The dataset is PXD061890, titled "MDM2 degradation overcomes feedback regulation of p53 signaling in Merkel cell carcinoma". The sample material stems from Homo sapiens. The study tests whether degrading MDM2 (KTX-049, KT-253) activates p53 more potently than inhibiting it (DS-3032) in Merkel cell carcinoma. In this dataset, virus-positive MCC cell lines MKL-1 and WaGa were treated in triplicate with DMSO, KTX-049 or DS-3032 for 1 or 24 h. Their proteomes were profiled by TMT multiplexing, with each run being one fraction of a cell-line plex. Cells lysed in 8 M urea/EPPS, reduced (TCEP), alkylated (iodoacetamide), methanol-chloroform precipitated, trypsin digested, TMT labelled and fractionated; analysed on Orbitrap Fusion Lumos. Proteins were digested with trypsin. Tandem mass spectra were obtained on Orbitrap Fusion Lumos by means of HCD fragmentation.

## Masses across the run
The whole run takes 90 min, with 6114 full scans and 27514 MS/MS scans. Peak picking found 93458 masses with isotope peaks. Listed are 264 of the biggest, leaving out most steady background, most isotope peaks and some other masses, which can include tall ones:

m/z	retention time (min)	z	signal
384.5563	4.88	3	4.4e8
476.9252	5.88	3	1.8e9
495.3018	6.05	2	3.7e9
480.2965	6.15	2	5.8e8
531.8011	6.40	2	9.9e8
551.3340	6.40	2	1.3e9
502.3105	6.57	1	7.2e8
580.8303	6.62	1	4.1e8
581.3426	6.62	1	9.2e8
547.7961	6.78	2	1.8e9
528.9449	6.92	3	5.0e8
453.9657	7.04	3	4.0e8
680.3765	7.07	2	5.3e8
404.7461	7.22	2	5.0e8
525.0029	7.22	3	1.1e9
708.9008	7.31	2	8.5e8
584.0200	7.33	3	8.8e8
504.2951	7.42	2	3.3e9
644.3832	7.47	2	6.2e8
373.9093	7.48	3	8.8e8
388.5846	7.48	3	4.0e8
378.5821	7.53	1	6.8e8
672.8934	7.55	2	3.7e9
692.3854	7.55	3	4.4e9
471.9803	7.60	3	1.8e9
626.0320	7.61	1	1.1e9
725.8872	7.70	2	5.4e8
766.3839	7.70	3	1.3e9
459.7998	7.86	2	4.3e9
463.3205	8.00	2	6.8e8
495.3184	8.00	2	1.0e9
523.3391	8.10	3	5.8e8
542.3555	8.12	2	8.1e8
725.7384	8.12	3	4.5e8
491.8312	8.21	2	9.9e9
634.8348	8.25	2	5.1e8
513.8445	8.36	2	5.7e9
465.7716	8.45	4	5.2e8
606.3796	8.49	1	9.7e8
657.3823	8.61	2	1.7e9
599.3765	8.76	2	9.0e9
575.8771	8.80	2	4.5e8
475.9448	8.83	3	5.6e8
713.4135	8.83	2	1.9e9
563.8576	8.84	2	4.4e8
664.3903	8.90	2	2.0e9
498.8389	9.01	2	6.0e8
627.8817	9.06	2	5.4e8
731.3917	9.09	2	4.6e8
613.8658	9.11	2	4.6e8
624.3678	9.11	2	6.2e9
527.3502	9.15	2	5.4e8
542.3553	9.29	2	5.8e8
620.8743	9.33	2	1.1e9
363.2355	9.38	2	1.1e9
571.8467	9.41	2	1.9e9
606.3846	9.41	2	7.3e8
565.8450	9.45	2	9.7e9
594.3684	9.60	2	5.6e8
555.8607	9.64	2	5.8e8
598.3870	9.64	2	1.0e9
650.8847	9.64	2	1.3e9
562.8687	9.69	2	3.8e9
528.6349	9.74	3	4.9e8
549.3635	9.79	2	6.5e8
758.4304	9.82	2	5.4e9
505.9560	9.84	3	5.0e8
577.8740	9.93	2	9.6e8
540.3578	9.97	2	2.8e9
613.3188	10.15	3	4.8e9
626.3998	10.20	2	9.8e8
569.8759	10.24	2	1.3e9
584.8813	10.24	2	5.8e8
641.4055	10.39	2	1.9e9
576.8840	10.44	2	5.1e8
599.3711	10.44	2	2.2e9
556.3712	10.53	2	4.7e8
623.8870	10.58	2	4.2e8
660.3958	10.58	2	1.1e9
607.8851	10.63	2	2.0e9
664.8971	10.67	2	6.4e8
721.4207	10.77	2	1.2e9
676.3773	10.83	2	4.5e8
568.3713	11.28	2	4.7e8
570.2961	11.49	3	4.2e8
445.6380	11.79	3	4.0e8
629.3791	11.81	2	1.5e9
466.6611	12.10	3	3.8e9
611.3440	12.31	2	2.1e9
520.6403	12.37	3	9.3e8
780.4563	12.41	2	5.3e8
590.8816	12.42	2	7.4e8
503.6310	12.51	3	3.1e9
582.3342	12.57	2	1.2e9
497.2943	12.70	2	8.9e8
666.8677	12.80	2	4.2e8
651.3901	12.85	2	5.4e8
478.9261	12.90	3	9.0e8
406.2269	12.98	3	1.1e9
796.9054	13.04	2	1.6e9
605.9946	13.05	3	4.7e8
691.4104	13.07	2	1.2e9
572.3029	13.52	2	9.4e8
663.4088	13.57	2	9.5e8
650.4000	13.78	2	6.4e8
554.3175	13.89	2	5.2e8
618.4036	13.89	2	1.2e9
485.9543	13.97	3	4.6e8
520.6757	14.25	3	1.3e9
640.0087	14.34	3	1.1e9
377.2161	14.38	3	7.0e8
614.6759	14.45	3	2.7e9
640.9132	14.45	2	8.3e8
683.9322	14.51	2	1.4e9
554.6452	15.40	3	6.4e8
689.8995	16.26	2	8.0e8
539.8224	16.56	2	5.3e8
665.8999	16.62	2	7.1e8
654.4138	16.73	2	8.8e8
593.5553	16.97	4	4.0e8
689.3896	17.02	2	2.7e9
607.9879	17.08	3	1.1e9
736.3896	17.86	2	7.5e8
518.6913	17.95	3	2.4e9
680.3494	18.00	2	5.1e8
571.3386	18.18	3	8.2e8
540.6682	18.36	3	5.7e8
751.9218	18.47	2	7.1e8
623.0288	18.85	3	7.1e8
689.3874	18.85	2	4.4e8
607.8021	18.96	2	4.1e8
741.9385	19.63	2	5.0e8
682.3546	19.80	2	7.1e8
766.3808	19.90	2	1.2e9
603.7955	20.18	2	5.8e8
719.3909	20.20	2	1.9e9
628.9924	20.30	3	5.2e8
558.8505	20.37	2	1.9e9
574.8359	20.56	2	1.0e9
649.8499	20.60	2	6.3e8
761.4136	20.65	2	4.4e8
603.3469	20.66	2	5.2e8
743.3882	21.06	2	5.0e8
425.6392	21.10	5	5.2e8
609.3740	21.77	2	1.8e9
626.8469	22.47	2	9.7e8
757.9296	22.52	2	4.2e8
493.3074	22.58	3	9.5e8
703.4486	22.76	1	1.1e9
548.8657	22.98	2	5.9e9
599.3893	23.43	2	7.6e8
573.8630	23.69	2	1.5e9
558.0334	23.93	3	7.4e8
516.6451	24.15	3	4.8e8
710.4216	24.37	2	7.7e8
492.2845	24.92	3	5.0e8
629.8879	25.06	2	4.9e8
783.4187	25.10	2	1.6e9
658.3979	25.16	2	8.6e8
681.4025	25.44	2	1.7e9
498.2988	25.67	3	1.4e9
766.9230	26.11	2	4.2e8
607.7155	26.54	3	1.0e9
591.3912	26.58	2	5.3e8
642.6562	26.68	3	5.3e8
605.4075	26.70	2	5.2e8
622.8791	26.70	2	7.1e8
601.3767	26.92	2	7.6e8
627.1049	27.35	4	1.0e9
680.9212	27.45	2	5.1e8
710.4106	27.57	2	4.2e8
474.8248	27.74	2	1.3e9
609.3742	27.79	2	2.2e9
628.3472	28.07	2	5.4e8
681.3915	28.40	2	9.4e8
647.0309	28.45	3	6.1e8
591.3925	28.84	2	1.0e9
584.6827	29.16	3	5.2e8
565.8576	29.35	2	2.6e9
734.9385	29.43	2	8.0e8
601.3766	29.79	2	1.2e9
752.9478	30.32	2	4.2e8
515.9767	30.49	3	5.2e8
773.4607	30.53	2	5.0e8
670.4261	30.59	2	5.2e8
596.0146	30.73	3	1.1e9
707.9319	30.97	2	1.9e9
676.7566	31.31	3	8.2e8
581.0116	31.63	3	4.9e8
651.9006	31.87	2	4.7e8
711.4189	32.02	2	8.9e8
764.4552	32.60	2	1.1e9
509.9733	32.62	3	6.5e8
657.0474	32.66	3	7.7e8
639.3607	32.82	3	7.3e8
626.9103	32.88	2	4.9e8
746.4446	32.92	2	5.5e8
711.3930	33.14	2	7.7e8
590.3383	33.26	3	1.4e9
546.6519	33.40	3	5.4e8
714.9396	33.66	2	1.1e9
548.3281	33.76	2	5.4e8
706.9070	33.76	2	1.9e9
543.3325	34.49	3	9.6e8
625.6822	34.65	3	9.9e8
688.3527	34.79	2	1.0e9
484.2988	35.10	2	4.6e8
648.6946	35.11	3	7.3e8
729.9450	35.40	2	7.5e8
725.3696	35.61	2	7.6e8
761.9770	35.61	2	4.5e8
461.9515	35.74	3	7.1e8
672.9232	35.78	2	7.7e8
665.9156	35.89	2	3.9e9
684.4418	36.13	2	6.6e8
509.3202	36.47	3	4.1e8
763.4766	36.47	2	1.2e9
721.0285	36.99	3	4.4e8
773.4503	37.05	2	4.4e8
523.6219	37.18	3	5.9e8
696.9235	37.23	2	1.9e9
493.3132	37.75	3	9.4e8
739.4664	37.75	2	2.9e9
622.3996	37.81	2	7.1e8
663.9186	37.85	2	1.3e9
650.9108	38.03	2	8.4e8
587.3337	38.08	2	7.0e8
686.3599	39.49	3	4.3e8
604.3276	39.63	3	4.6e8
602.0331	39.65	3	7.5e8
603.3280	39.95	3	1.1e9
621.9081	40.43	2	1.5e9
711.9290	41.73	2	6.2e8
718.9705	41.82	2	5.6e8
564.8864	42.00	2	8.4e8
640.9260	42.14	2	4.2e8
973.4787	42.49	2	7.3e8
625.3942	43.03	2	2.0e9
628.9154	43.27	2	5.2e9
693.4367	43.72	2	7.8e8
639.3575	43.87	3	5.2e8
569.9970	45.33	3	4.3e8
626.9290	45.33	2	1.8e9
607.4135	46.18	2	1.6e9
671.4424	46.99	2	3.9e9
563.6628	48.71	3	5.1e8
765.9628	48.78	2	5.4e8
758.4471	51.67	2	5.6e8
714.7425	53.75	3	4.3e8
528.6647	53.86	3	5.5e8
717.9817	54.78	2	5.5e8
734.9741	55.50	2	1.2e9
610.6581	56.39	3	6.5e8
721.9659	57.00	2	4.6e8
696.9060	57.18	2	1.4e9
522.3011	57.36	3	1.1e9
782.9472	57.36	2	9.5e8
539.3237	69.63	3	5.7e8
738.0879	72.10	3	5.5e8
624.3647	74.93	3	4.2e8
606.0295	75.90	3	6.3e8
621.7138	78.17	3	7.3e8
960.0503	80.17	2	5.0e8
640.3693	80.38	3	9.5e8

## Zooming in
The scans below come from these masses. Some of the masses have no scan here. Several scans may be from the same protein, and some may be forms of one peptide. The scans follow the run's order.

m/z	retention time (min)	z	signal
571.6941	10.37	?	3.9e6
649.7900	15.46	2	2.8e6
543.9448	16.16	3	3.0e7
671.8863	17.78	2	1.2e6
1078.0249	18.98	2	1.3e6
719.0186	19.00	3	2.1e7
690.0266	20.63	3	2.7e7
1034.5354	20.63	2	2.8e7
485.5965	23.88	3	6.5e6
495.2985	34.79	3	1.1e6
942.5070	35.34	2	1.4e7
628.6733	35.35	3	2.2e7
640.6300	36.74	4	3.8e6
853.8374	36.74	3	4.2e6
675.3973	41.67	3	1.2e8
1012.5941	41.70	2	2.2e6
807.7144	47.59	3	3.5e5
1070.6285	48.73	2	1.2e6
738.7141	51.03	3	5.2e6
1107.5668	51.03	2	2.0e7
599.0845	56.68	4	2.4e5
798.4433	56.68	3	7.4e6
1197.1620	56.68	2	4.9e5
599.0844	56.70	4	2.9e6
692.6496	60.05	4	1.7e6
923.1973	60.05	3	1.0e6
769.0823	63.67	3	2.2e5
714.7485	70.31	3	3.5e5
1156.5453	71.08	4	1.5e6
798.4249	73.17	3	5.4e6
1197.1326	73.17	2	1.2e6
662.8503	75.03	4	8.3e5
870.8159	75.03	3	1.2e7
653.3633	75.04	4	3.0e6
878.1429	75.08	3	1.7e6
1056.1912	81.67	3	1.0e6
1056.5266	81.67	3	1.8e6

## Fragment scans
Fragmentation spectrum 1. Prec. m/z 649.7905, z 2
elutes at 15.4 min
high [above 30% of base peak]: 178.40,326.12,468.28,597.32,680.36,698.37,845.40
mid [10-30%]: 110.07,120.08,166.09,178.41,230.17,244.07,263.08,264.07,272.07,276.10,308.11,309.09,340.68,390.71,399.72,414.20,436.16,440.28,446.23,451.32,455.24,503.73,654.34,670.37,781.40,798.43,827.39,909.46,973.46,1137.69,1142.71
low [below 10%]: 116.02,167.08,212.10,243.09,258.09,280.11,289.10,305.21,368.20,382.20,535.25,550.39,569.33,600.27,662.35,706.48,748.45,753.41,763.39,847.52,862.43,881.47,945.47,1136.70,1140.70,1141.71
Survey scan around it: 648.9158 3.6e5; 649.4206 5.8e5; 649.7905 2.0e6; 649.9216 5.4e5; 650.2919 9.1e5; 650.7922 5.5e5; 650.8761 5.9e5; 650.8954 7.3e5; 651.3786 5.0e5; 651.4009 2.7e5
Rank 1: (tmtpro)-YETM(ox)QC(cam)F (99%)
From: Nuclear receptor coactivator 2 (NCOA2, Q15596) (or a close relative)
Fragment annotation:
166.09  y1
326.12  y2
468.28  b1
597.32  b2
698.37  b3
845.40  b4
973.46  b5
308.11  y2-H2O
436.16  y3-H2O
680.36  b3-H2O
781.40  b4-CH4SO
827.39  b4-H2O
909.46  b5-CH4SO
440.28  a1
569.33  a2
670.37  a3
945.47  a5
276.10  internal M(ox)Q
289.10  internal QC(cam)
120.08  Imm-F
305.21  intact tag

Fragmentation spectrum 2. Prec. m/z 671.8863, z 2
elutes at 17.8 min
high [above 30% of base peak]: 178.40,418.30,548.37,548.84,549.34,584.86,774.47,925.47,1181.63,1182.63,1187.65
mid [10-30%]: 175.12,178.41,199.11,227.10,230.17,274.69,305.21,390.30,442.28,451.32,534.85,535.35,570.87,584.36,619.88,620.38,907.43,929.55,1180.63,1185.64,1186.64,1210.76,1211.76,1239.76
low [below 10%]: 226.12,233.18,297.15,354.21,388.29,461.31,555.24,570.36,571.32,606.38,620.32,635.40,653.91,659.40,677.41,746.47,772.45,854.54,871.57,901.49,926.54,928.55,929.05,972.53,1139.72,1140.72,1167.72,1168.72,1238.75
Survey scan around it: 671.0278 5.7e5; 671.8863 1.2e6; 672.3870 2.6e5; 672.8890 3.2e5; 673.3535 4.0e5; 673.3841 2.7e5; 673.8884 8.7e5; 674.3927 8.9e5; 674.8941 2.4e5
Rank 1: (tmtpro)-LPGAEEAPVR (99%)
From: Kinesin-like protein KIF7 (KIF7, Q2M1P5)
Fragment annotation:
175.12  y1
442.28  y4
571.32  y5
925.47  y9
418.30  b1
772.45  b5
901.49  b6
972.53  b7
354.21  y3-NH3
390.30  a1
226.12  internal PGA
555.24  internal PGAEEA
305.21  intact tag

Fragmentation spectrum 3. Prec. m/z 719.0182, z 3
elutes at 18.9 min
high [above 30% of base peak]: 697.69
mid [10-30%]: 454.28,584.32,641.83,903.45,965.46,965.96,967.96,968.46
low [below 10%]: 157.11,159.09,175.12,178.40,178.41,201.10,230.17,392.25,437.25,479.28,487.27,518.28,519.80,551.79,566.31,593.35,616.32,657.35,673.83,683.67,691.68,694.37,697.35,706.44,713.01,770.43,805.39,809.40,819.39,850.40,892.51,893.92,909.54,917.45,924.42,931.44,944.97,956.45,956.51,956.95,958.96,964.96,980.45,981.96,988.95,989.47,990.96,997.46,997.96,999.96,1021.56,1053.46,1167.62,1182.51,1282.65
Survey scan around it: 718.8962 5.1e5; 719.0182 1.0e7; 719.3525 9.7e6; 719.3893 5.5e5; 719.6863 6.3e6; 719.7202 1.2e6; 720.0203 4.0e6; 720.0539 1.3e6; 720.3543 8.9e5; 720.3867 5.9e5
Rank 1: (tmtpro)-SSSQDDEEWLRPVM(ox)R (99%)
From: SWI/SNF complex subunit SMARCC1 (SMARCC1, Q92922)
Fragment annotation:
175.12  y1
518.28  y4
487.27  y7^2
551.79  y8^2
616.32  y9^2
673.83  y10^2
392.25  b1
479.28  b2
566.31  b3
694.37  b4
809.40  b5
924.42  b6
1053.46  b7
1182.51  b8
819.39  b11^2
917.45  b13^2
990.96  b14^2
157.11  y1-H2O
454.28  y4-CH4SO
657.35  y5-NH3
770.43  y6-NH3
909.54  y7-CH4SO
956.51  y7-NH3
519.80  y8-CH4SO^2
1167.62  y9-CH4SO
584.32  y9-CH4SO^2
1282.65  y10-CH4SO
641.83  y10-CH4SO^2
981.96  b14-H2O^2
697.69  prec-CH4SO^3
713.01  prec-H2O^3
159.09  Imm-W

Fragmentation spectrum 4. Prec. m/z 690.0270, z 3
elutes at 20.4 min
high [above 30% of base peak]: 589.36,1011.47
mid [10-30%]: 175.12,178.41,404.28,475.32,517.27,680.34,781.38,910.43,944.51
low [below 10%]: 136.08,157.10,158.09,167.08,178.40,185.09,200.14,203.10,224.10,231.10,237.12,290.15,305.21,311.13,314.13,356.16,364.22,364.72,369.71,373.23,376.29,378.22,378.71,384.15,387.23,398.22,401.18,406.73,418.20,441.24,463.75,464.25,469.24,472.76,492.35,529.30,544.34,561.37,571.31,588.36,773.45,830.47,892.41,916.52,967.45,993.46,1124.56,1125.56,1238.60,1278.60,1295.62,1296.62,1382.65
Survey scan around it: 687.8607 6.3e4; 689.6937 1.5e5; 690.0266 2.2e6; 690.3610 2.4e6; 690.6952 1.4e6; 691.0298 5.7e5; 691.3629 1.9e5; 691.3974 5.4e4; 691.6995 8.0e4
Rank 1: (tmtpro)-VANPSGNLTETYVQDR (99%)
From: Filamin-A (FLNA, P21333)
Fragment annotation:
175.12  y1
290.15  y2
418.20  y3
517.27  y4
680.34  y5
781.38  y6
910.43  y7
1011.47  y8
1124.56  y9
1238.60  y10
1295.62  y11
1382.65  y12
404.28  b1
475.32  b2
589.36  b3
773.45  b5
830.47  b6
944.51  b7
158.09  y1-NH3
401.18  y3-NH3
892.41  y7-H2O
993.46  y8-H2O
1278.60  y11-NH3
376.29  a1
561.37  a3
916.52  a7
157.10  internal PS-CO
167.08  internal PS-H2O
185.09  internal PS
203.10  internal TE-CO
231.10  internal TE
356.16  internal NPSG
469.24  internal PSGNL
136.08  Imm-Y
305.21  intact tag
1125.56  y9 M+1
1296.62  y11 M+1

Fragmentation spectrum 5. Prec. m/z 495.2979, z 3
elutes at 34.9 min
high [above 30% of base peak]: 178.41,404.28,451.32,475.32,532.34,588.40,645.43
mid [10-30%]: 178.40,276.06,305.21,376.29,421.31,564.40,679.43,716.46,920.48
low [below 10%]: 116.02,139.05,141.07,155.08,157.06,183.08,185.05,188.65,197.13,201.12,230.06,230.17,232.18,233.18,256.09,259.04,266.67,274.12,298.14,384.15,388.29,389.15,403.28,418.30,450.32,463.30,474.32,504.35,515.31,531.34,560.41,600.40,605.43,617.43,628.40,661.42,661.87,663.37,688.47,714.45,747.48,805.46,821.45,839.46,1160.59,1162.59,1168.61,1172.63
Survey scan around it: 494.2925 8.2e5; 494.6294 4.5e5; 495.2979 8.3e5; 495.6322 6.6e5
Rank 1: (tmtpro)-VQLC(cam)DLK(tmtpro) (99%)
From: DNA excision repair protein ERCC-8 (ERCC8, Q13216)
Fragment annotation:
451.32  y1
564.40  y2
679.43  y3
839.46  y4
404.28  b1
532.34  b2
645.43  b3
805.46  b4
920.48  b5
661.42  y3-H2O
821.45  y4-H2O
515.31  b2-NH3
628.40  b3-NH3
376.29  a1
504.35  a2
617.43  a3
274.12  internal LC(cam)
276.06  internal C(cam)D
389.15  internal LC(cam)D
305.21  intact tag

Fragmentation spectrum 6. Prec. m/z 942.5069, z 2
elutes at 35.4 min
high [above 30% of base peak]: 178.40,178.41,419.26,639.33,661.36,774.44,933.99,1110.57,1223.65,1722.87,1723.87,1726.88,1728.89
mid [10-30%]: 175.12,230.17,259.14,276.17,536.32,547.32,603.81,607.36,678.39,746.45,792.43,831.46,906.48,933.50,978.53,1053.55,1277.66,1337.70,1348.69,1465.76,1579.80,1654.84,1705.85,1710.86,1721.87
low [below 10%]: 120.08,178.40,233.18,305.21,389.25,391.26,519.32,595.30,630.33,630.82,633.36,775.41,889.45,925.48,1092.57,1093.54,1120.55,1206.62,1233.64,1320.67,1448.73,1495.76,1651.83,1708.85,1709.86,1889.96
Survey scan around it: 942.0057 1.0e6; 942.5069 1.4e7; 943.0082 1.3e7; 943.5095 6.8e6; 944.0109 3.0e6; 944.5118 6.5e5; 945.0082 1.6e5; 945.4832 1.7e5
Rank 1: (tmtpro)-NQNIGFNNAAFITR (99%)
From: GDP-Man:Man(3)GlcNAc(2)-PP-Dol alpha-1,2-mannosyltransferase (ALG11, Q2TAA5)
Fragment annotation:
175.12  y1
276.17  y2
389.25  y3
536.32  y4
607.36  y5
678.39  y6
792.43  y7
906.48  y8
1053.55  y9
1110.57  y10
1223.65  y11
1337.70  y12
1465.76  y13
419.26  b1
547.32  b2
661.36  b3
774.44  b4
831.46  b5
978.53  b6
1092.57  b7
1206.62  b8
1277.66  b9
1348.69  b10
1495.76  b11
259.14  y2-NH3
775.41  y7-NH3
889.45  y8-NH3
1093.54  y10-NH3
603.81  y11-NH3^2
1320.67  y12-NH3
1448.73  y13-NH3
391.26  a1
519.32  a2
633.36  a3
746.45  a4
933.50  prec-H2O^2
933.99  prec-NH3^2
120.08  Imm-F
305.21  intact tag

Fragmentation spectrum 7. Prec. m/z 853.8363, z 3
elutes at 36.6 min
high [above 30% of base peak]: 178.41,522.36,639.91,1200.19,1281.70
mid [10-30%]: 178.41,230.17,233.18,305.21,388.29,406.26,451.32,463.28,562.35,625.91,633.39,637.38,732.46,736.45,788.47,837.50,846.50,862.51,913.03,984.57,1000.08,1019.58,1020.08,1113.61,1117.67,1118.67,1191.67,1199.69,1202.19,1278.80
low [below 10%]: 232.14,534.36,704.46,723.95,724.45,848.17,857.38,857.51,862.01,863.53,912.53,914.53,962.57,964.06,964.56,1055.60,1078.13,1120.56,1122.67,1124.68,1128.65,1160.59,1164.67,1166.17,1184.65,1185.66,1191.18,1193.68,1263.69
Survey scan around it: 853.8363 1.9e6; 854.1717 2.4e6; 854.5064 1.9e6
Rank 1: (tmtpro)-TGVAVNK(tmtpro)PAEFTVDAK(tmtpro) (99%)
From: Filamin-A (FLNA, P21333)
Fragment annotation:
451.32  y1
522.36  y2
637.38  y3
736.45  y4
837.50  y5
984.57  y6
1113.61  y7
1184.65  y8
1281.70  y9
857.51  y10^2
914.53  y11^2
964.06  y12^2
406.26  b1
463.28  b2
562.35  b3
633.39  b4
732.46  b5
846.50  b6
1278.80  b7
639.91  b7^2
723.95  b9^2
788.47  b10^2
862.01  b11^2
912.53  b12^2
1019.58  b14^2
1263.69  y9-H2O
534.36  a3
704.46  a5
848.17  prec-NH3^3
305.21  intact tag
724.45  b9^2 M+1
964.56  y12^2 M+1
1020.08  b14^2 M+1

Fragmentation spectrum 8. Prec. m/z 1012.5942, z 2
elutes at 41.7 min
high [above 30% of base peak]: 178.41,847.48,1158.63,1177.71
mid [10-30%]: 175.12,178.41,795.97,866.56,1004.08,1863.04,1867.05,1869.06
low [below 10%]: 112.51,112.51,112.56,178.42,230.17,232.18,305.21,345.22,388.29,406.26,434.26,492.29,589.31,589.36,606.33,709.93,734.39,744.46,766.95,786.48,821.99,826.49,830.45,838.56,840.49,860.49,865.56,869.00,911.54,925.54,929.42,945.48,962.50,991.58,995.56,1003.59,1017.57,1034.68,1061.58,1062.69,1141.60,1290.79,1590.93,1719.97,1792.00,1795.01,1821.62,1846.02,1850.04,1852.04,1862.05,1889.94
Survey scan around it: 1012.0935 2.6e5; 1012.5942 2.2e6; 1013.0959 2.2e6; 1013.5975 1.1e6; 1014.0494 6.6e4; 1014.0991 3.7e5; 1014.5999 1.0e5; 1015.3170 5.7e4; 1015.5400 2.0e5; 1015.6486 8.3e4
Rank 1: (tmtpro)-EK(tmtpro)PVDLQNFGLR (99%)
From: SWI/SNF complex subunit SMARCC1 (SMARCC1, Q92922)
Fragment annotation:
175.12  y1
345.22  y3
492.29  y4
606.33  y5
734.39  y6
847.48  y7
962.50  y8
1061.58  y9
1158.63  y10
1590.93  y11
795.97  y11^2
434.26  b1
866.56  b2
1062.69  b4
1177.71  b5
1290.79  b6
709.93  b7^2
766.95  b8^2
840.49  b9^2
869.00  b10^2
925.54  b11^2
589.31  y5-NH3
830.45  y7-NH3
945.48  y8-NH3
1141.60  y10-NH3
1719.97  b10-NH3
860.49  b10-NH3^2
406.26  a1
838.56  a2
1034.68  a4
1003.59  prec-H2O^2
1004.08  prec-NH3^2
744.46  internal K(tmtpro)PVD
305.21  intact tag

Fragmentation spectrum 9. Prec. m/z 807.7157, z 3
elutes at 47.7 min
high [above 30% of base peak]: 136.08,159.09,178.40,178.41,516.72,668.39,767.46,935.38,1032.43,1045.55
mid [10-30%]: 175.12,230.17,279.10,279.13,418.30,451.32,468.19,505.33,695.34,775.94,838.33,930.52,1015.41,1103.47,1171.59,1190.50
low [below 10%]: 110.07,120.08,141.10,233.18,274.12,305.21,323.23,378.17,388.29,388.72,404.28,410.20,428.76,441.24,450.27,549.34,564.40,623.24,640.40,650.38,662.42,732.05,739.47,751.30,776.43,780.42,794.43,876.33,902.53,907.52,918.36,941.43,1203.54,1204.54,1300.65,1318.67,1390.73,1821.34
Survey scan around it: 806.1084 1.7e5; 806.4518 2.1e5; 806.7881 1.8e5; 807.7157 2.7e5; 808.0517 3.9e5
Rank 1: (tmtpro)-LSYVYDWSAPPSQC(cam)C(cam)QR (99%)
From: Beta-1,3-galactosyltransferase 6 (B3GALT6, Q96L58)
Fragment annotation:
175.12  y1
623.24  y4
751.30  y5
838.33  y6
935.38  y7
468.19  y7^2
1032.43  y8
516.72  y8^2
1103.47  y9
1190.50  y10
418.30  b1
505.33  b2
668.39  b3
767.46  b4
930.52  b5
1045.55  b6
1318.67  b8
918.36  y7-NH3
1015.41  y8-NH3
650.38  b3-H2O
1300.65  b8-H2O
640.40  a3
739.47  a4
902.53  a5
274.12  internal WS
279.10  internal YD
378.17  internal VYD
410.20  internal PPSQ
136.08  Imm-Y
159.09  Imm-W
305.21  intact tag

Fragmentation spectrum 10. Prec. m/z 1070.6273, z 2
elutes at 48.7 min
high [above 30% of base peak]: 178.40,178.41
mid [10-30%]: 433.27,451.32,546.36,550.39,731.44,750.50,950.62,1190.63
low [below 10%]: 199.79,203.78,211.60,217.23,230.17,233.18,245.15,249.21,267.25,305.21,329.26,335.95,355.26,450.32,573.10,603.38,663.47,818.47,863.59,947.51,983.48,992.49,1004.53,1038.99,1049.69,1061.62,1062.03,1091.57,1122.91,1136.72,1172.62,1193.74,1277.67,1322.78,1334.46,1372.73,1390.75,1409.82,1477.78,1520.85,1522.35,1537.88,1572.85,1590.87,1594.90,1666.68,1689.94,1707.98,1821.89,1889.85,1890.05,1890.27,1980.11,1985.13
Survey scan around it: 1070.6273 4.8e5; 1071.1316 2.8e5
Rank 1: (tmtpro)-QLGQSEGSVSLSLVK(tmtpro) (99%)
From: RNA exonuclease 4 (REXO4, Q9GZR2)
Fragment annotation:
451.32  y1
550.39  y2
663.47  y3
750.50  y4
863.59  y5
950.62  y6
1049.69  y7
1136.72  y8
1193.74  y9
1322.78  y10
1409.82  y11
1537.88  y12
1594.90  y13
1707.98  y14
433.27  b1
546.36  b2
603.38  b3
731.44  b4
818.47  b5
947.51  b6
1004.53  b7
1091.57  b8
1190.63  b9
1277.67  b10
1390.75  b11
1477.78  b12
1590.87  b13
1689.94  b14
1520.85  y12-NH3
1172.62  b9-H2O
1372.73  b11-H2O
1572.85  b13-H2O
1061.62  prec-H2O^2
305.21  intact tag

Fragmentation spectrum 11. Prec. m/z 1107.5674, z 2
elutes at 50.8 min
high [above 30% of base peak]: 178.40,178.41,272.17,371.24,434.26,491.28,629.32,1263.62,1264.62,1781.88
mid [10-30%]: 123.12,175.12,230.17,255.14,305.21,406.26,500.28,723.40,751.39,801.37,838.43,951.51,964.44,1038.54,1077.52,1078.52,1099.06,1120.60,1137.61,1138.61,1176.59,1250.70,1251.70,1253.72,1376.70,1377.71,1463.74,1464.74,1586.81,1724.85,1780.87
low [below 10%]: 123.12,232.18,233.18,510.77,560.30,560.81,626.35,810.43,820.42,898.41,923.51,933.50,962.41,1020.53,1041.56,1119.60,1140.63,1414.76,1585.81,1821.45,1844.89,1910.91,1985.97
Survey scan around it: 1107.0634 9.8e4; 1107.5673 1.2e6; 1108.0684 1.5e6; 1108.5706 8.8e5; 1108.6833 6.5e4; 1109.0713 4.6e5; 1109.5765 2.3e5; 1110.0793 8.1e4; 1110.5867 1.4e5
Rank 1: (tmtpro)-EGPYSISVLYGDEEVPR (99%)
From: Filamin-A (FLNA, P21333)
Fragment annotation:
175.12  y1
272.17  y2
371.24  y3
500.28  y4
629.32  y5
801.37  y7
964.44  y8
1077.52  y9
1176.59  y10
1263.62  y11
1376.70  y12
1463.74  y13
1780.87  y16
434.26  b1
491.28  b2
751.39  b4
838.43  b5
951.51  b6
1038.54  b7
1137.61  b8
1250.70  b9
1585.81  b12
255.14  y2-NH3
820.42  b5-H2O
933.50  b6-H2O
1020.53  b7-H2O
1119.60  b8-H2O
406.26  a1
723.40  a4
810.43  a5
923.51  a6
305.21  intact tag
1078.52  y9 M+1
1138.61  b8 M+1
1251.70  b9 M+1
1586.81  b12 M+1

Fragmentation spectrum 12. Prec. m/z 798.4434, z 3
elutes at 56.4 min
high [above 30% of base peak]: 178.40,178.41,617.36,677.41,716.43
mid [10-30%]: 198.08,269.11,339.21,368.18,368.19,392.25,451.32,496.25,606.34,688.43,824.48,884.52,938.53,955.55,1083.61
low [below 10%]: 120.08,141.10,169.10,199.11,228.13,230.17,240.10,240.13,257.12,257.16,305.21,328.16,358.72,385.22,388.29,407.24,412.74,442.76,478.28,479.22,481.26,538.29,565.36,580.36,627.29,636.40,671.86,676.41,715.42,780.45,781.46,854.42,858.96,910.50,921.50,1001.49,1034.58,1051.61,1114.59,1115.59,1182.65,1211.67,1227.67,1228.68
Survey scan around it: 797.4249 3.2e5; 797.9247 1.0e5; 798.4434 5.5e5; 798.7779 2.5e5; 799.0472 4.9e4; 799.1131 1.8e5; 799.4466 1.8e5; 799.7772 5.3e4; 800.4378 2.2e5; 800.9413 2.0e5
Rank 1: (tmtpro)-SPQVPAAQQMLNFPEK(tmtpro) (99%)
From: SWI/SNF complex subunit SMARCC1 (SMARCC1, Q92922)
Fragment annotation:
451.32  y1
580.36  y2
677.41  y3
339.21  y3^2
824.48  y4
412.74  y4^2
938.53  y5
1051.61  y6
1182.65  y7
392.25  b1
617.36  b3
716.43  b4
884.52  b6
955.55  b7
1083.61  b8
1211.67  b9
921.50  y5-NH3
1034.58  y6-NH3
688.43  a4
141.10  internal PA-CO
169.10  internal PA
228.13  internal QV
240.13  internal PAA
257.12  internal QQ
328.16  internal AQQ
368.19  internal PAAQ
496.25  internal PAAQQ
627.29  internal PAAQQM
120.08  Imm-F
305.21  intact tag

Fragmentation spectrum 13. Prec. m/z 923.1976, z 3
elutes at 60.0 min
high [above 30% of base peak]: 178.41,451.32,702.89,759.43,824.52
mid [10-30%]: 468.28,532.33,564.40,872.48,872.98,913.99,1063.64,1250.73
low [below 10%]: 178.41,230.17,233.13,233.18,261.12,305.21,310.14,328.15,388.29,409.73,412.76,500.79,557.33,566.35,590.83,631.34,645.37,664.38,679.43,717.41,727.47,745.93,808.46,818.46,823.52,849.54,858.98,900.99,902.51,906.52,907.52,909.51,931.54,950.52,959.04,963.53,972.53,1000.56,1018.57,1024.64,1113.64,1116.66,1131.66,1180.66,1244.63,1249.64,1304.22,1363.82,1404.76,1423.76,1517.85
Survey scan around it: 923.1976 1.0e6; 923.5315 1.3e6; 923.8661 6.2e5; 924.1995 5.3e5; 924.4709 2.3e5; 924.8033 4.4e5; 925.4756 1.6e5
Rank 1: (tmtpro)-YYK(tmtpro)PEDLPETVPYLK(tmtpro) (99%)
From: RNA/RNP complex-1-interacting phosphatase (DUSP11, O75319)
Fragment annotation:
451.32  y1
564.40  y2
727.47  y3
824.52  y4
412.76  y4^2
1024.64  y6
1250.73  y8
1363.82  y9
468.28  b1
631.34  b2
1063.64  b3
532.33  b3^2
645.37  b5^2
1404.76  b6
702.89  b6^2
1517.85  b7
759.43  b7^2
872.48  b9^2
972.53  b11^2
913.99  b10-H2O^2
963.53  b11-H2O^2
233.13  internal PY-CO
261.12  internal PY
310.14  internal PET-H2O
328.15  internal PET
305.21  intact tag
872.98  b9^2 M+1

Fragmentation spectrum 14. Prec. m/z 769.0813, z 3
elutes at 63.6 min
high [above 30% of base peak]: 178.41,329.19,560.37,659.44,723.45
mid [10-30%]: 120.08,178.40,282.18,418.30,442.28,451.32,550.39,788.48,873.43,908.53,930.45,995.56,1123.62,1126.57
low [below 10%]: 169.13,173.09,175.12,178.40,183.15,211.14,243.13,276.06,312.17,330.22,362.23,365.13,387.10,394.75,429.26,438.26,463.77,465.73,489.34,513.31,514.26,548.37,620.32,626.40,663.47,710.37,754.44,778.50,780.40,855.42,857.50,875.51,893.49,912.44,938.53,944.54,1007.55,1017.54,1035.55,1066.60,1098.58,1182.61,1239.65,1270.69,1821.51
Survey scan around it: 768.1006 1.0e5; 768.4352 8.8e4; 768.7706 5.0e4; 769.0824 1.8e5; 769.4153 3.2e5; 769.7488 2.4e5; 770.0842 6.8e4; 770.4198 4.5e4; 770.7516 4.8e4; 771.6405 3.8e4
Rank 1: (tmtpro)-IAAVESC(cam)FGASGQPLALPGR (99%)
From: Pleckstrin homology domain-containing family F member 1 (PLEKHF1, Q96S99)
Fragment annotation:
175.12  y1
329.19  y3
442.28  y4
513.31  y5
626.40  y6
723.45  y7
362.23  y7^2
908.53  y9
995.56  y10
1066.60  y11
1123.62  y12
1270.69  y13
873.43  y17^2
418.30  b1
489.34  b2
560.37  b3
659.44  b4
788.48  b5
875.51  b6
1035.55  b7
1182.61  b8
312.17  y3-NH3
857.50  b6-H2O
1017.54  b7-H2O
1007.55  a7
183.15  internal PL-CO
211.14  internal PL
282.18  internal PLA
365.13  internal C(cam)FG
120.08  Imm-F

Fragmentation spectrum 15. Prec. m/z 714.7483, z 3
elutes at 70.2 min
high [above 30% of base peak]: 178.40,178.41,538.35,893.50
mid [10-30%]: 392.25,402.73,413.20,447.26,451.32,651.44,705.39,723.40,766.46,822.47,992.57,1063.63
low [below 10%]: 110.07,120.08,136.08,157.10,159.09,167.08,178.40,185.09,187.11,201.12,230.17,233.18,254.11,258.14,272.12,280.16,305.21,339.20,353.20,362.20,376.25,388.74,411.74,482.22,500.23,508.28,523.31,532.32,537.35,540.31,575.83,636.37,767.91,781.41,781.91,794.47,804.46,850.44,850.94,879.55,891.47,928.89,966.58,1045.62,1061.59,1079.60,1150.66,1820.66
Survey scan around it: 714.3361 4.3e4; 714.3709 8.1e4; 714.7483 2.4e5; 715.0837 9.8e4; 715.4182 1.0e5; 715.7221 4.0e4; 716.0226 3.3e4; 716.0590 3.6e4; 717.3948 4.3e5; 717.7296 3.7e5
Rank 1: (tmtpro)-SPFSVAVSPSLDLSK(tmtpro) (99%)
From: Filamin-A (FLNA, P21333)
Fragment annotation:
451.32  y1
538.35  y2
651.44  y3
766.46  y4
879.55  y5
966.58  y6
1063.63  y7
532.32  y7^2
1150.66  y8
575.83  y8^2
392.25  b1
636.37  b3
723.40  b4
822.47  b5
893.50  b6
992.57  b7
1079.60  b8
1045.62  y7-H2O
523.31  y7-H2O^2
705.39  b4-H2O
804.46  b5-H2O
1061.59  b8-H2O
794.47  a5
157.10  internal SP-CO
167.08  internal SP-H2O
185.09  internal SP
187.11  internal SV
201.12  internal SL
254.11  internal SPS-H2O
258.14  internal SVA
272.12  internal SPS
413.20  internal PSLD
120.08  Imm-F
305.21  intact tag

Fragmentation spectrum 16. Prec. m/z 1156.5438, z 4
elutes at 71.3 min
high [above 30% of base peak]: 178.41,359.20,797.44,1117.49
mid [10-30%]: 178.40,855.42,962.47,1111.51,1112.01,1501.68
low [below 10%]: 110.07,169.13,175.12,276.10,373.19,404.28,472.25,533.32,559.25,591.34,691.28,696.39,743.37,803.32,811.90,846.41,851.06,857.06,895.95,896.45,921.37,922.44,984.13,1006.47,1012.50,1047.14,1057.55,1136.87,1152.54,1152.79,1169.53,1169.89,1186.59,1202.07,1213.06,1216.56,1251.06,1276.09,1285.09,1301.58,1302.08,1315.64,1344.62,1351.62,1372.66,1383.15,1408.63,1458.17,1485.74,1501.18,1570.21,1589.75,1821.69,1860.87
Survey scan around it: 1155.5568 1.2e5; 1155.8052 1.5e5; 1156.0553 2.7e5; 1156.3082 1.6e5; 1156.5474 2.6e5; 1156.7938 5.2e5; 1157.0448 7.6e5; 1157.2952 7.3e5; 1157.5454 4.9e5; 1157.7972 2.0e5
Rank 1: (tmtpro)-VEYTPYEEGLHSVDVTYDGSPVPSSPFQVPVTEGC(cam)DPSR with a sodium ion in place of a proton (+21.982 Da) (unlocalised) (90%)
From: Filamin-A (FLNA, P21333)
Fragment annotation:
175.12  y1
359.20  y3
691.28  y6
921.37  y8
1117.49  y10
559.25  y10^2
1216.56  y11
1344.62  y12
1501.18  y28^2
404.28  b1
533.32  b2
696.39  b3
797.44  b4
1057.55  b6
1186.59  b7
1315.64  b8
1372.66  b9
1485.74  b10
811.90  b11^2
855.42  b12^2
962.47  b14^2
846.41  b12-H2O^2
895.95  b13-H2O^2
373.19  internal PFQ
472.25  internal PFQV
110.07  Imm-H
896.45  b13-H2O^2 M+1

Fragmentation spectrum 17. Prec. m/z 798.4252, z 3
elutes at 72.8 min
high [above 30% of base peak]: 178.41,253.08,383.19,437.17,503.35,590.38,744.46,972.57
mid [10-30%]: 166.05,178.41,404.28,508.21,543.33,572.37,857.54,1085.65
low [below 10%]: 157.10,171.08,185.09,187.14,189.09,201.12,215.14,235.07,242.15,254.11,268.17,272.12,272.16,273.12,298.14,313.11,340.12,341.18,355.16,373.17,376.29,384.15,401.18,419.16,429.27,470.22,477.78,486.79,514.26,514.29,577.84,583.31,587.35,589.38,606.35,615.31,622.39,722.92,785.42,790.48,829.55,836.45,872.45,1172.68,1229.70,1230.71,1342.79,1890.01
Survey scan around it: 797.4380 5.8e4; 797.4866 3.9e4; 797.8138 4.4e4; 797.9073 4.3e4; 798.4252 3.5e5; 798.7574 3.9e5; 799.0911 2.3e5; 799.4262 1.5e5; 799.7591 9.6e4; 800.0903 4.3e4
Rank 1: (tmtpro)-VVSPGIDLSGLTLQSNAPSSM(ox) (99%)
From: Mothers against decapentaplegic homolog 4 (SMAD4, Q13485)
Fragment annotation:
166.05  y1
253.08  y2
340.12  y3
437.17  y4
508.21  y5
404.28  b1
503.35  b2
590.38  b3
744.46  b5
857.54  b6
972.57  b7
1085.65  b8
1172.68  b9
1229.70  b10
1342.79  b11
189.09  y2-CH4SO
235.07  y2-H2O
373.17  y4-CH4SO
419.16  y4-H2O
572.37  b3-H2O
376.29  a1
829.55  a6
157.10  internal SP-CO
185.09  internal SP
187.14  internal LT-CO
201.12  internal LS
215.14  internal LT
242.15  internal LQ
254.11  internal PSS-H2O
268.17  internal PGI
272.12  internal PSS
272.16  internal GLT
273.12  internal SNA
341.18  internal VSPG
383.19  internal PGID
401.18  internal QSNA
583.31  internal PGIDLS
1230.71  b10 M+1

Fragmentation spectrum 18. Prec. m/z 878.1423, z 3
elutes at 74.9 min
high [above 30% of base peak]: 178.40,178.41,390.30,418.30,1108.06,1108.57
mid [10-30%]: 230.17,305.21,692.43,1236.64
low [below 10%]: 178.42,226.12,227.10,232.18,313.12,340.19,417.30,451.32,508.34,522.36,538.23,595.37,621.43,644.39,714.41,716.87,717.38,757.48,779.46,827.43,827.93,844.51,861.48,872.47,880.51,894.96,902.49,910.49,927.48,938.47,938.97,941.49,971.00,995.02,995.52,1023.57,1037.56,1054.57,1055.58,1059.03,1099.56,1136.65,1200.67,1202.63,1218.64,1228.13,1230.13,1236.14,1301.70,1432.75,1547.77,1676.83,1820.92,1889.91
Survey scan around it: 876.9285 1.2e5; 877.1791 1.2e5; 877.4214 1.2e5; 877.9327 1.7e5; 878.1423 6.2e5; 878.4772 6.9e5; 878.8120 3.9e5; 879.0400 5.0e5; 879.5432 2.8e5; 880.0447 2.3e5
Rank 1: unknown

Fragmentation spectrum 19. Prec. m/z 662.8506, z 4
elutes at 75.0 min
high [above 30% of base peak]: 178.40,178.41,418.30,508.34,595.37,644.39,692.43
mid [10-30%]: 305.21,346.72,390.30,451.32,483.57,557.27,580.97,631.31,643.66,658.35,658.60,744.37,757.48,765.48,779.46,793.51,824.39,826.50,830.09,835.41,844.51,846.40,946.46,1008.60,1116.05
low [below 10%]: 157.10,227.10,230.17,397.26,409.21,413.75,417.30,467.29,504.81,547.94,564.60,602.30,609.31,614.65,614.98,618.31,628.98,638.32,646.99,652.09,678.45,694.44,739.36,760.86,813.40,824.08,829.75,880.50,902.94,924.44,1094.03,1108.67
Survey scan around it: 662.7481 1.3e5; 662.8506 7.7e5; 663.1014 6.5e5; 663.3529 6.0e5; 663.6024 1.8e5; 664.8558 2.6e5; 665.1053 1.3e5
Rank 1: (tmtpro)-IPEISIQDMTAQVTSPSGK(tmtpro) plus a calcium ion in place of two protons (+37.947 Da), site not determined (90%)
From: Filamin-A (FLNA, P21333)
Fragment annotation:
451.32  y1
508.34  y2
595.37  y3
692.43  y4
346.72  y4^2
779.46  y5
880.50  y6
846.40  y13^2
902.94  y14^2
946.46  y15^2
1116.05  y18^2
418.30  b1
644.39  b3
757.48  b4
844.51  b5
826.50  b5-H2O
390.30  a1
658.35  prec-H2O^4
658.60  prec-NH3^4
227.10  internal PE
305.21  intact tag

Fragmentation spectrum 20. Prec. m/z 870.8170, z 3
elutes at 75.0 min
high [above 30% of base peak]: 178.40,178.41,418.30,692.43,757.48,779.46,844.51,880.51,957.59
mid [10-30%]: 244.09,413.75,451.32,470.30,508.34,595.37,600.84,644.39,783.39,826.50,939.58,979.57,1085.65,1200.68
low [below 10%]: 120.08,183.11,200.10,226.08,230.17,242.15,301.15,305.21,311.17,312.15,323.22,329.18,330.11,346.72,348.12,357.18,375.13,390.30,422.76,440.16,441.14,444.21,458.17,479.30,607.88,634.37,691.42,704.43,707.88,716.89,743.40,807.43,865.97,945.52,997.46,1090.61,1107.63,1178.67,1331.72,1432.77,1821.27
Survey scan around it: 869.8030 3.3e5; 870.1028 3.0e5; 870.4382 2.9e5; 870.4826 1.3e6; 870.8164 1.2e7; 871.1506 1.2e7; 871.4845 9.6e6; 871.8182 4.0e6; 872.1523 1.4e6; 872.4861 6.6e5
Against scan 19, this peptide measures about 37.94 Da lighter. Shared peaks include that scan's b5, y1, y2, y3, y4, y4^2, y5 and y6.
Rank 1: (tmtpro)-IPEISIQDMTAQVTSPSGK(tmtpro) (99%)
From: Filamin-A (FLNA, P21333)
Fragment annotation:
451.32  y1
508.34  y2
595.37  y3
692.43  y4
346.72  y4^2
779.46  y5
880.51  y6
979.57  y7
1107.63  y8
1178.67  y9
418.30  b1
644.39  b3
757.48  b4
844.51  b5
957.59  b6
1085.65  b7
1200.68  b8
1331.72  b9
1432.77  b10
1090.61  y8-NH3
826.50  b5-H2O
939.58  b6-H2O
390.30  a1
200.10  internal AQ
242.15  internal IQ
244.09  internal QD
301.15  internal TAQ
311.17  internal SIQ-H2O
329.18  internal SIQ
330.11  internal DMT-H2O
348.12  internal DMT
357.18  internal IQD
375.13  internal QDM
444.21  internal SIQD
305.21  intact tag

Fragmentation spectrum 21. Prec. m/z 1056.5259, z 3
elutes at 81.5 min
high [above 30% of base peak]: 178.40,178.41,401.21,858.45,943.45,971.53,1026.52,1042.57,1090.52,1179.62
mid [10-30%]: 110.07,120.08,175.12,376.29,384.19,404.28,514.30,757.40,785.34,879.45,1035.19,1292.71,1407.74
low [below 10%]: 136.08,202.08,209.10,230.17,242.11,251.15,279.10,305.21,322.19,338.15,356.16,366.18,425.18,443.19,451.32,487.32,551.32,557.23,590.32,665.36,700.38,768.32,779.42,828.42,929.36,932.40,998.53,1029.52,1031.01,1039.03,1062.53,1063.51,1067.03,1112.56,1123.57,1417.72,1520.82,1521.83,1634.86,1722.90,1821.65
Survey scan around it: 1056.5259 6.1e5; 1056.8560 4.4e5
Rank 1: (tmtpro)-VM(ox)GGYDFPGSNSNIDLHALTGWIPER isolated at M+1 (99%)
From: Calpain-7 (CAPN7, Q9Y6W3)
Fragment annotation:
175.12  y1
401.21  y3
514.30  y4
700.38  y5
757.40  y6
858.45  y7
971.53  y8
1042.57  y9
1179.62  y10
590.32  y10^2
1292.71  y11
1407.74  y12
1520.82  y13
1634.86  y14
1039.03  y19^2
1112.56  y20^2
404.28  b1
551.32  b2
665.36  b4
828.42  b5
943.45  b6
1090.52  b7
384.19  y3-NH3
487.32  b2-CH4SO
879.45  b6-CH4SO
1026.52  b7-CH4SO
1123.57  b8-CH4SO
376.29  a1
1062.53  a7
202.08  internal SN
209.10  internal HA
242.11  internal PGS
251.15  internal LH
279.10  internal YD
322.19  internal LHA
356.16  internal PGSN
366.18  internal DLH
443.19  internal PGSNS
557.23  internal PGSNSN
110.07  Imm-H
120.08  Imm-F
136.08  Imm-Y
305.21  intact tag
1521.83  y13 M+1

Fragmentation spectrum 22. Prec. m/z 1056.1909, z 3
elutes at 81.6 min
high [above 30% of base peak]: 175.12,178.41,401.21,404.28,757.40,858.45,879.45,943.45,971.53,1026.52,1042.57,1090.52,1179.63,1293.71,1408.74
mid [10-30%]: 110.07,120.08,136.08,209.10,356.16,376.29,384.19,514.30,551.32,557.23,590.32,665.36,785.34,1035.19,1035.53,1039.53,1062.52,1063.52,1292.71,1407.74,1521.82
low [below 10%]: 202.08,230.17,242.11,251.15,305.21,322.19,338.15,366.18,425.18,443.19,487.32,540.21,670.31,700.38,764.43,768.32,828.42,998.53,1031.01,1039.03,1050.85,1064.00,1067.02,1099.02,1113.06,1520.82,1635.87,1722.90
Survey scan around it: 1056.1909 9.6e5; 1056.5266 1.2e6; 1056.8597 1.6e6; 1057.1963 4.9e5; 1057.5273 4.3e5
Rank 1: (tmtpro)-VM(ox)GGYDFPGSNSNIDLHALTGWIPER (99%)
From: Calpain-7 (CAPN7, Q9Y6W3)
Fragment annotation:
175.12  y1
401.21  y3
514.30  y4
700.38  y5
757.40  y6
858.45  y7
971.53  y8
1042.57  y9
1179.63  y10
590.32  y10^2
1292.71  y11
1407.74  y12
1520.82  y13
1039.03  y19^2
404.28  b1
551.32  b2
665.36  b4
828.42  b5
943.45  b6
1090.52  b7
384.19  y3-NH3
487.32  b2-CH4SO
764.43  b5-CH4SO
879.45  b6-CH4SO
1026.52  b7-CH4SO
376.29  a1
1062.52  a7
202.08  internal SN
209.10  internal HA
242.11  internal PGS
251.15  internal LH
322.19  internal LHA
356.16  internal PGSN
366.18  internal DLH
443.19  internal PGSNS
557.23  internal PGSNSN
110.07  Imm-H
120.08  Imm-F
136.08  Imm-Y
305.21  intact tag
1063.52  a7 M+1
1293.71  y11 M+1
1408.74  y12 M+1
1521.82  y13 M+1

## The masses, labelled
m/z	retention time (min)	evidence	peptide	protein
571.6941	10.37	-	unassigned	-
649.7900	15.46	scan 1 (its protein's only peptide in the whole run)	(tmtpro)-YETM(ox)QC(cam)F	NCOA2 (or a close relative) (rests on one peptide)
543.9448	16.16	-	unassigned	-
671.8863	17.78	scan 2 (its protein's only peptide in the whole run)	(tmtpro)-LPGAEEAPVR	KIF7 (rests on one peptide)
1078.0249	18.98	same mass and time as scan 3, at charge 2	(tmtpro)-SSSQDDEEWLRPVM(ox)R	SMARCC1
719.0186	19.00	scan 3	(tmtpro)-SSSQDDEEWLRPVM(ox)R	SMARCC1
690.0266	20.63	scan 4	(tmtpro)-VANPSGNLTETYVQDR	FLNA
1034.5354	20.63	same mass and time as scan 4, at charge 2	(tmtpro)-VANPSGNLTETYVQDR	FLNA
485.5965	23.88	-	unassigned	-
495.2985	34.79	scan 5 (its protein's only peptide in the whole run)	(tmtpro)-VQLC(cam)DLK(tmtpro)	ERCC8 (rests on one peptide)
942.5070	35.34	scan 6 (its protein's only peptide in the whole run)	(tmtpro)-NQNIGFNNAAFITR	ALG11 (rests on one peptide)
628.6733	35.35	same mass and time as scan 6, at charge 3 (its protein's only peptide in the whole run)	(tmtpro)-NQNIGFNNAAFITR	ALG11 (rests on one peptide)
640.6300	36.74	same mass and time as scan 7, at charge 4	(tmtpro)-TGVAVNK(tmtpro)PAEFTVDAK(tmtpro)	FLNA
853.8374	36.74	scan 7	(tmtpro)-TGVAVNK(tmtpro)PAEFTVDAK(tmtpro)	FLNA
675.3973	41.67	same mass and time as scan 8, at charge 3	(tmtpro)-EK(tmtpro)PVDLQNFGLR	SMARCC1
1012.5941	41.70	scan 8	(tmtpro)-EK(tmtpro)PVDLQNFGLR	SMARCC1
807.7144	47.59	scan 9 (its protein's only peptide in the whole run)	(tmtpro)-LSYVYDWSAPPSQC(cam)C(cam)QR	B3GALT6 (rests on one peptide)
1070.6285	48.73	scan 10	(tmtpro)-QLGQSEGSVSLSLVK(tmtpro)	REXO4
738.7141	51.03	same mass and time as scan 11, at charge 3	(tmtpro)-EGPYSISVLYGDEEVPR	FLNA
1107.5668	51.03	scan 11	(tmtpro)-EGPYSISVLYGDEEVPR	FLNA
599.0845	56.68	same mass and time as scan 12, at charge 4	(tmtpro)-SPQVPAAQQMLNFPEK(tmtpro)	SMARCC1
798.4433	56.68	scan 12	(tmtpro)-SPQVPAAQQMLNFPEK(tmtpro)	SMARCC1
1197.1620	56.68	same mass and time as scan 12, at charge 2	(tmtpro)-SPQVPAAQQMLNFPEK(tmtpro)	SMARCC1
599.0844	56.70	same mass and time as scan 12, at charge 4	(tmtpro)-SPQVPAAQQMLNFPEK(tmtpro)	SMARCC1
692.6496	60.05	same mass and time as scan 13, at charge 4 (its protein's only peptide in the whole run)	(tmtpro)-YYK(tmtpro)PEDLPETVPYLK(tmtpro)	DUSP11 (rests on one peptide)
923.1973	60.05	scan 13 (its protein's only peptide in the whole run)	(tmtpro)-YYK(tmtpro)PEDLPETVPYLK(tmtpro)	DUSP11 (rests on one peptide)
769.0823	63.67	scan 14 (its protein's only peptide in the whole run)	(tmtpro)-IAAVESC(cam)FGASGQPLALPGR	PLEKHF1 (rests on one peptide)
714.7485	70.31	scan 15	(tmtpro)-SPFSVAVSPSLDLSK(tmtpro)	FLNA
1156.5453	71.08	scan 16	(tmtpro)-VEYTPYEEGLHSVDVTYDGSPVPSSPFQVPVTEGC(cam)DPSR with a sodium ion in place of a proton (+21.982 Da); the site is not settled	FLNA
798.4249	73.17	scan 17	(tmtpro)-VVSPGIDLSGLTLQSNAPSSM(ox)	SMAD4
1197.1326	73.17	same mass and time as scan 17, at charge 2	(tmtpro)-VVSPGIDLSGLTLQSNAPSSM(ox)	SMAD4
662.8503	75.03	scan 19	(tmtpro)-IPEISIQDMTAQVTSPSGK(tmtpro) + a calcium ion in place of two protons (+37.947 Da) (site open)	FLNA
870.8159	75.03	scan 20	(tmtpro)-IPEISIQDMTAQVTSPSGK(tmtpro)	FLNA
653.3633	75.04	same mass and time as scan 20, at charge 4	(tmtpro)-IPEISIQDMTAQVTSPSGK(tmtpro)	FLNA
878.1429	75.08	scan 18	unassigned	-
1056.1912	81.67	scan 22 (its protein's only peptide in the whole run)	(tmtpro)-VM(ox)GGYDFPGSNSNIDLHALTGWIPER	CAPN7 (rests on one peptide)
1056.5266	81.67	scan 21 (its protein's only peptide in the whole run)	(tmtpro)-VM(ox)GGYDFPGSNSNIDLHALTGWIPER isolated at M+1	CAPN7 (rests on one peptide)

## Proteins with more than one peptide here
- Scans 3, 8 and 12: 3 peptides of SWI/SNF complex subunit SMARCC1 (SMARCC1, Q92922). These scans cover residues 210-224, 573-588 and 591-602 of its 1105 residues.
- Scans 4, 7, 11, 15, 16, 19 and 20: 6 peptides of Filamin-A (FLNA, P21333). These scans cover residues 685-700, 959-973, 1297-1312, 1319-1357, 1516-1532 and 2166-2184 of its 2647 residues.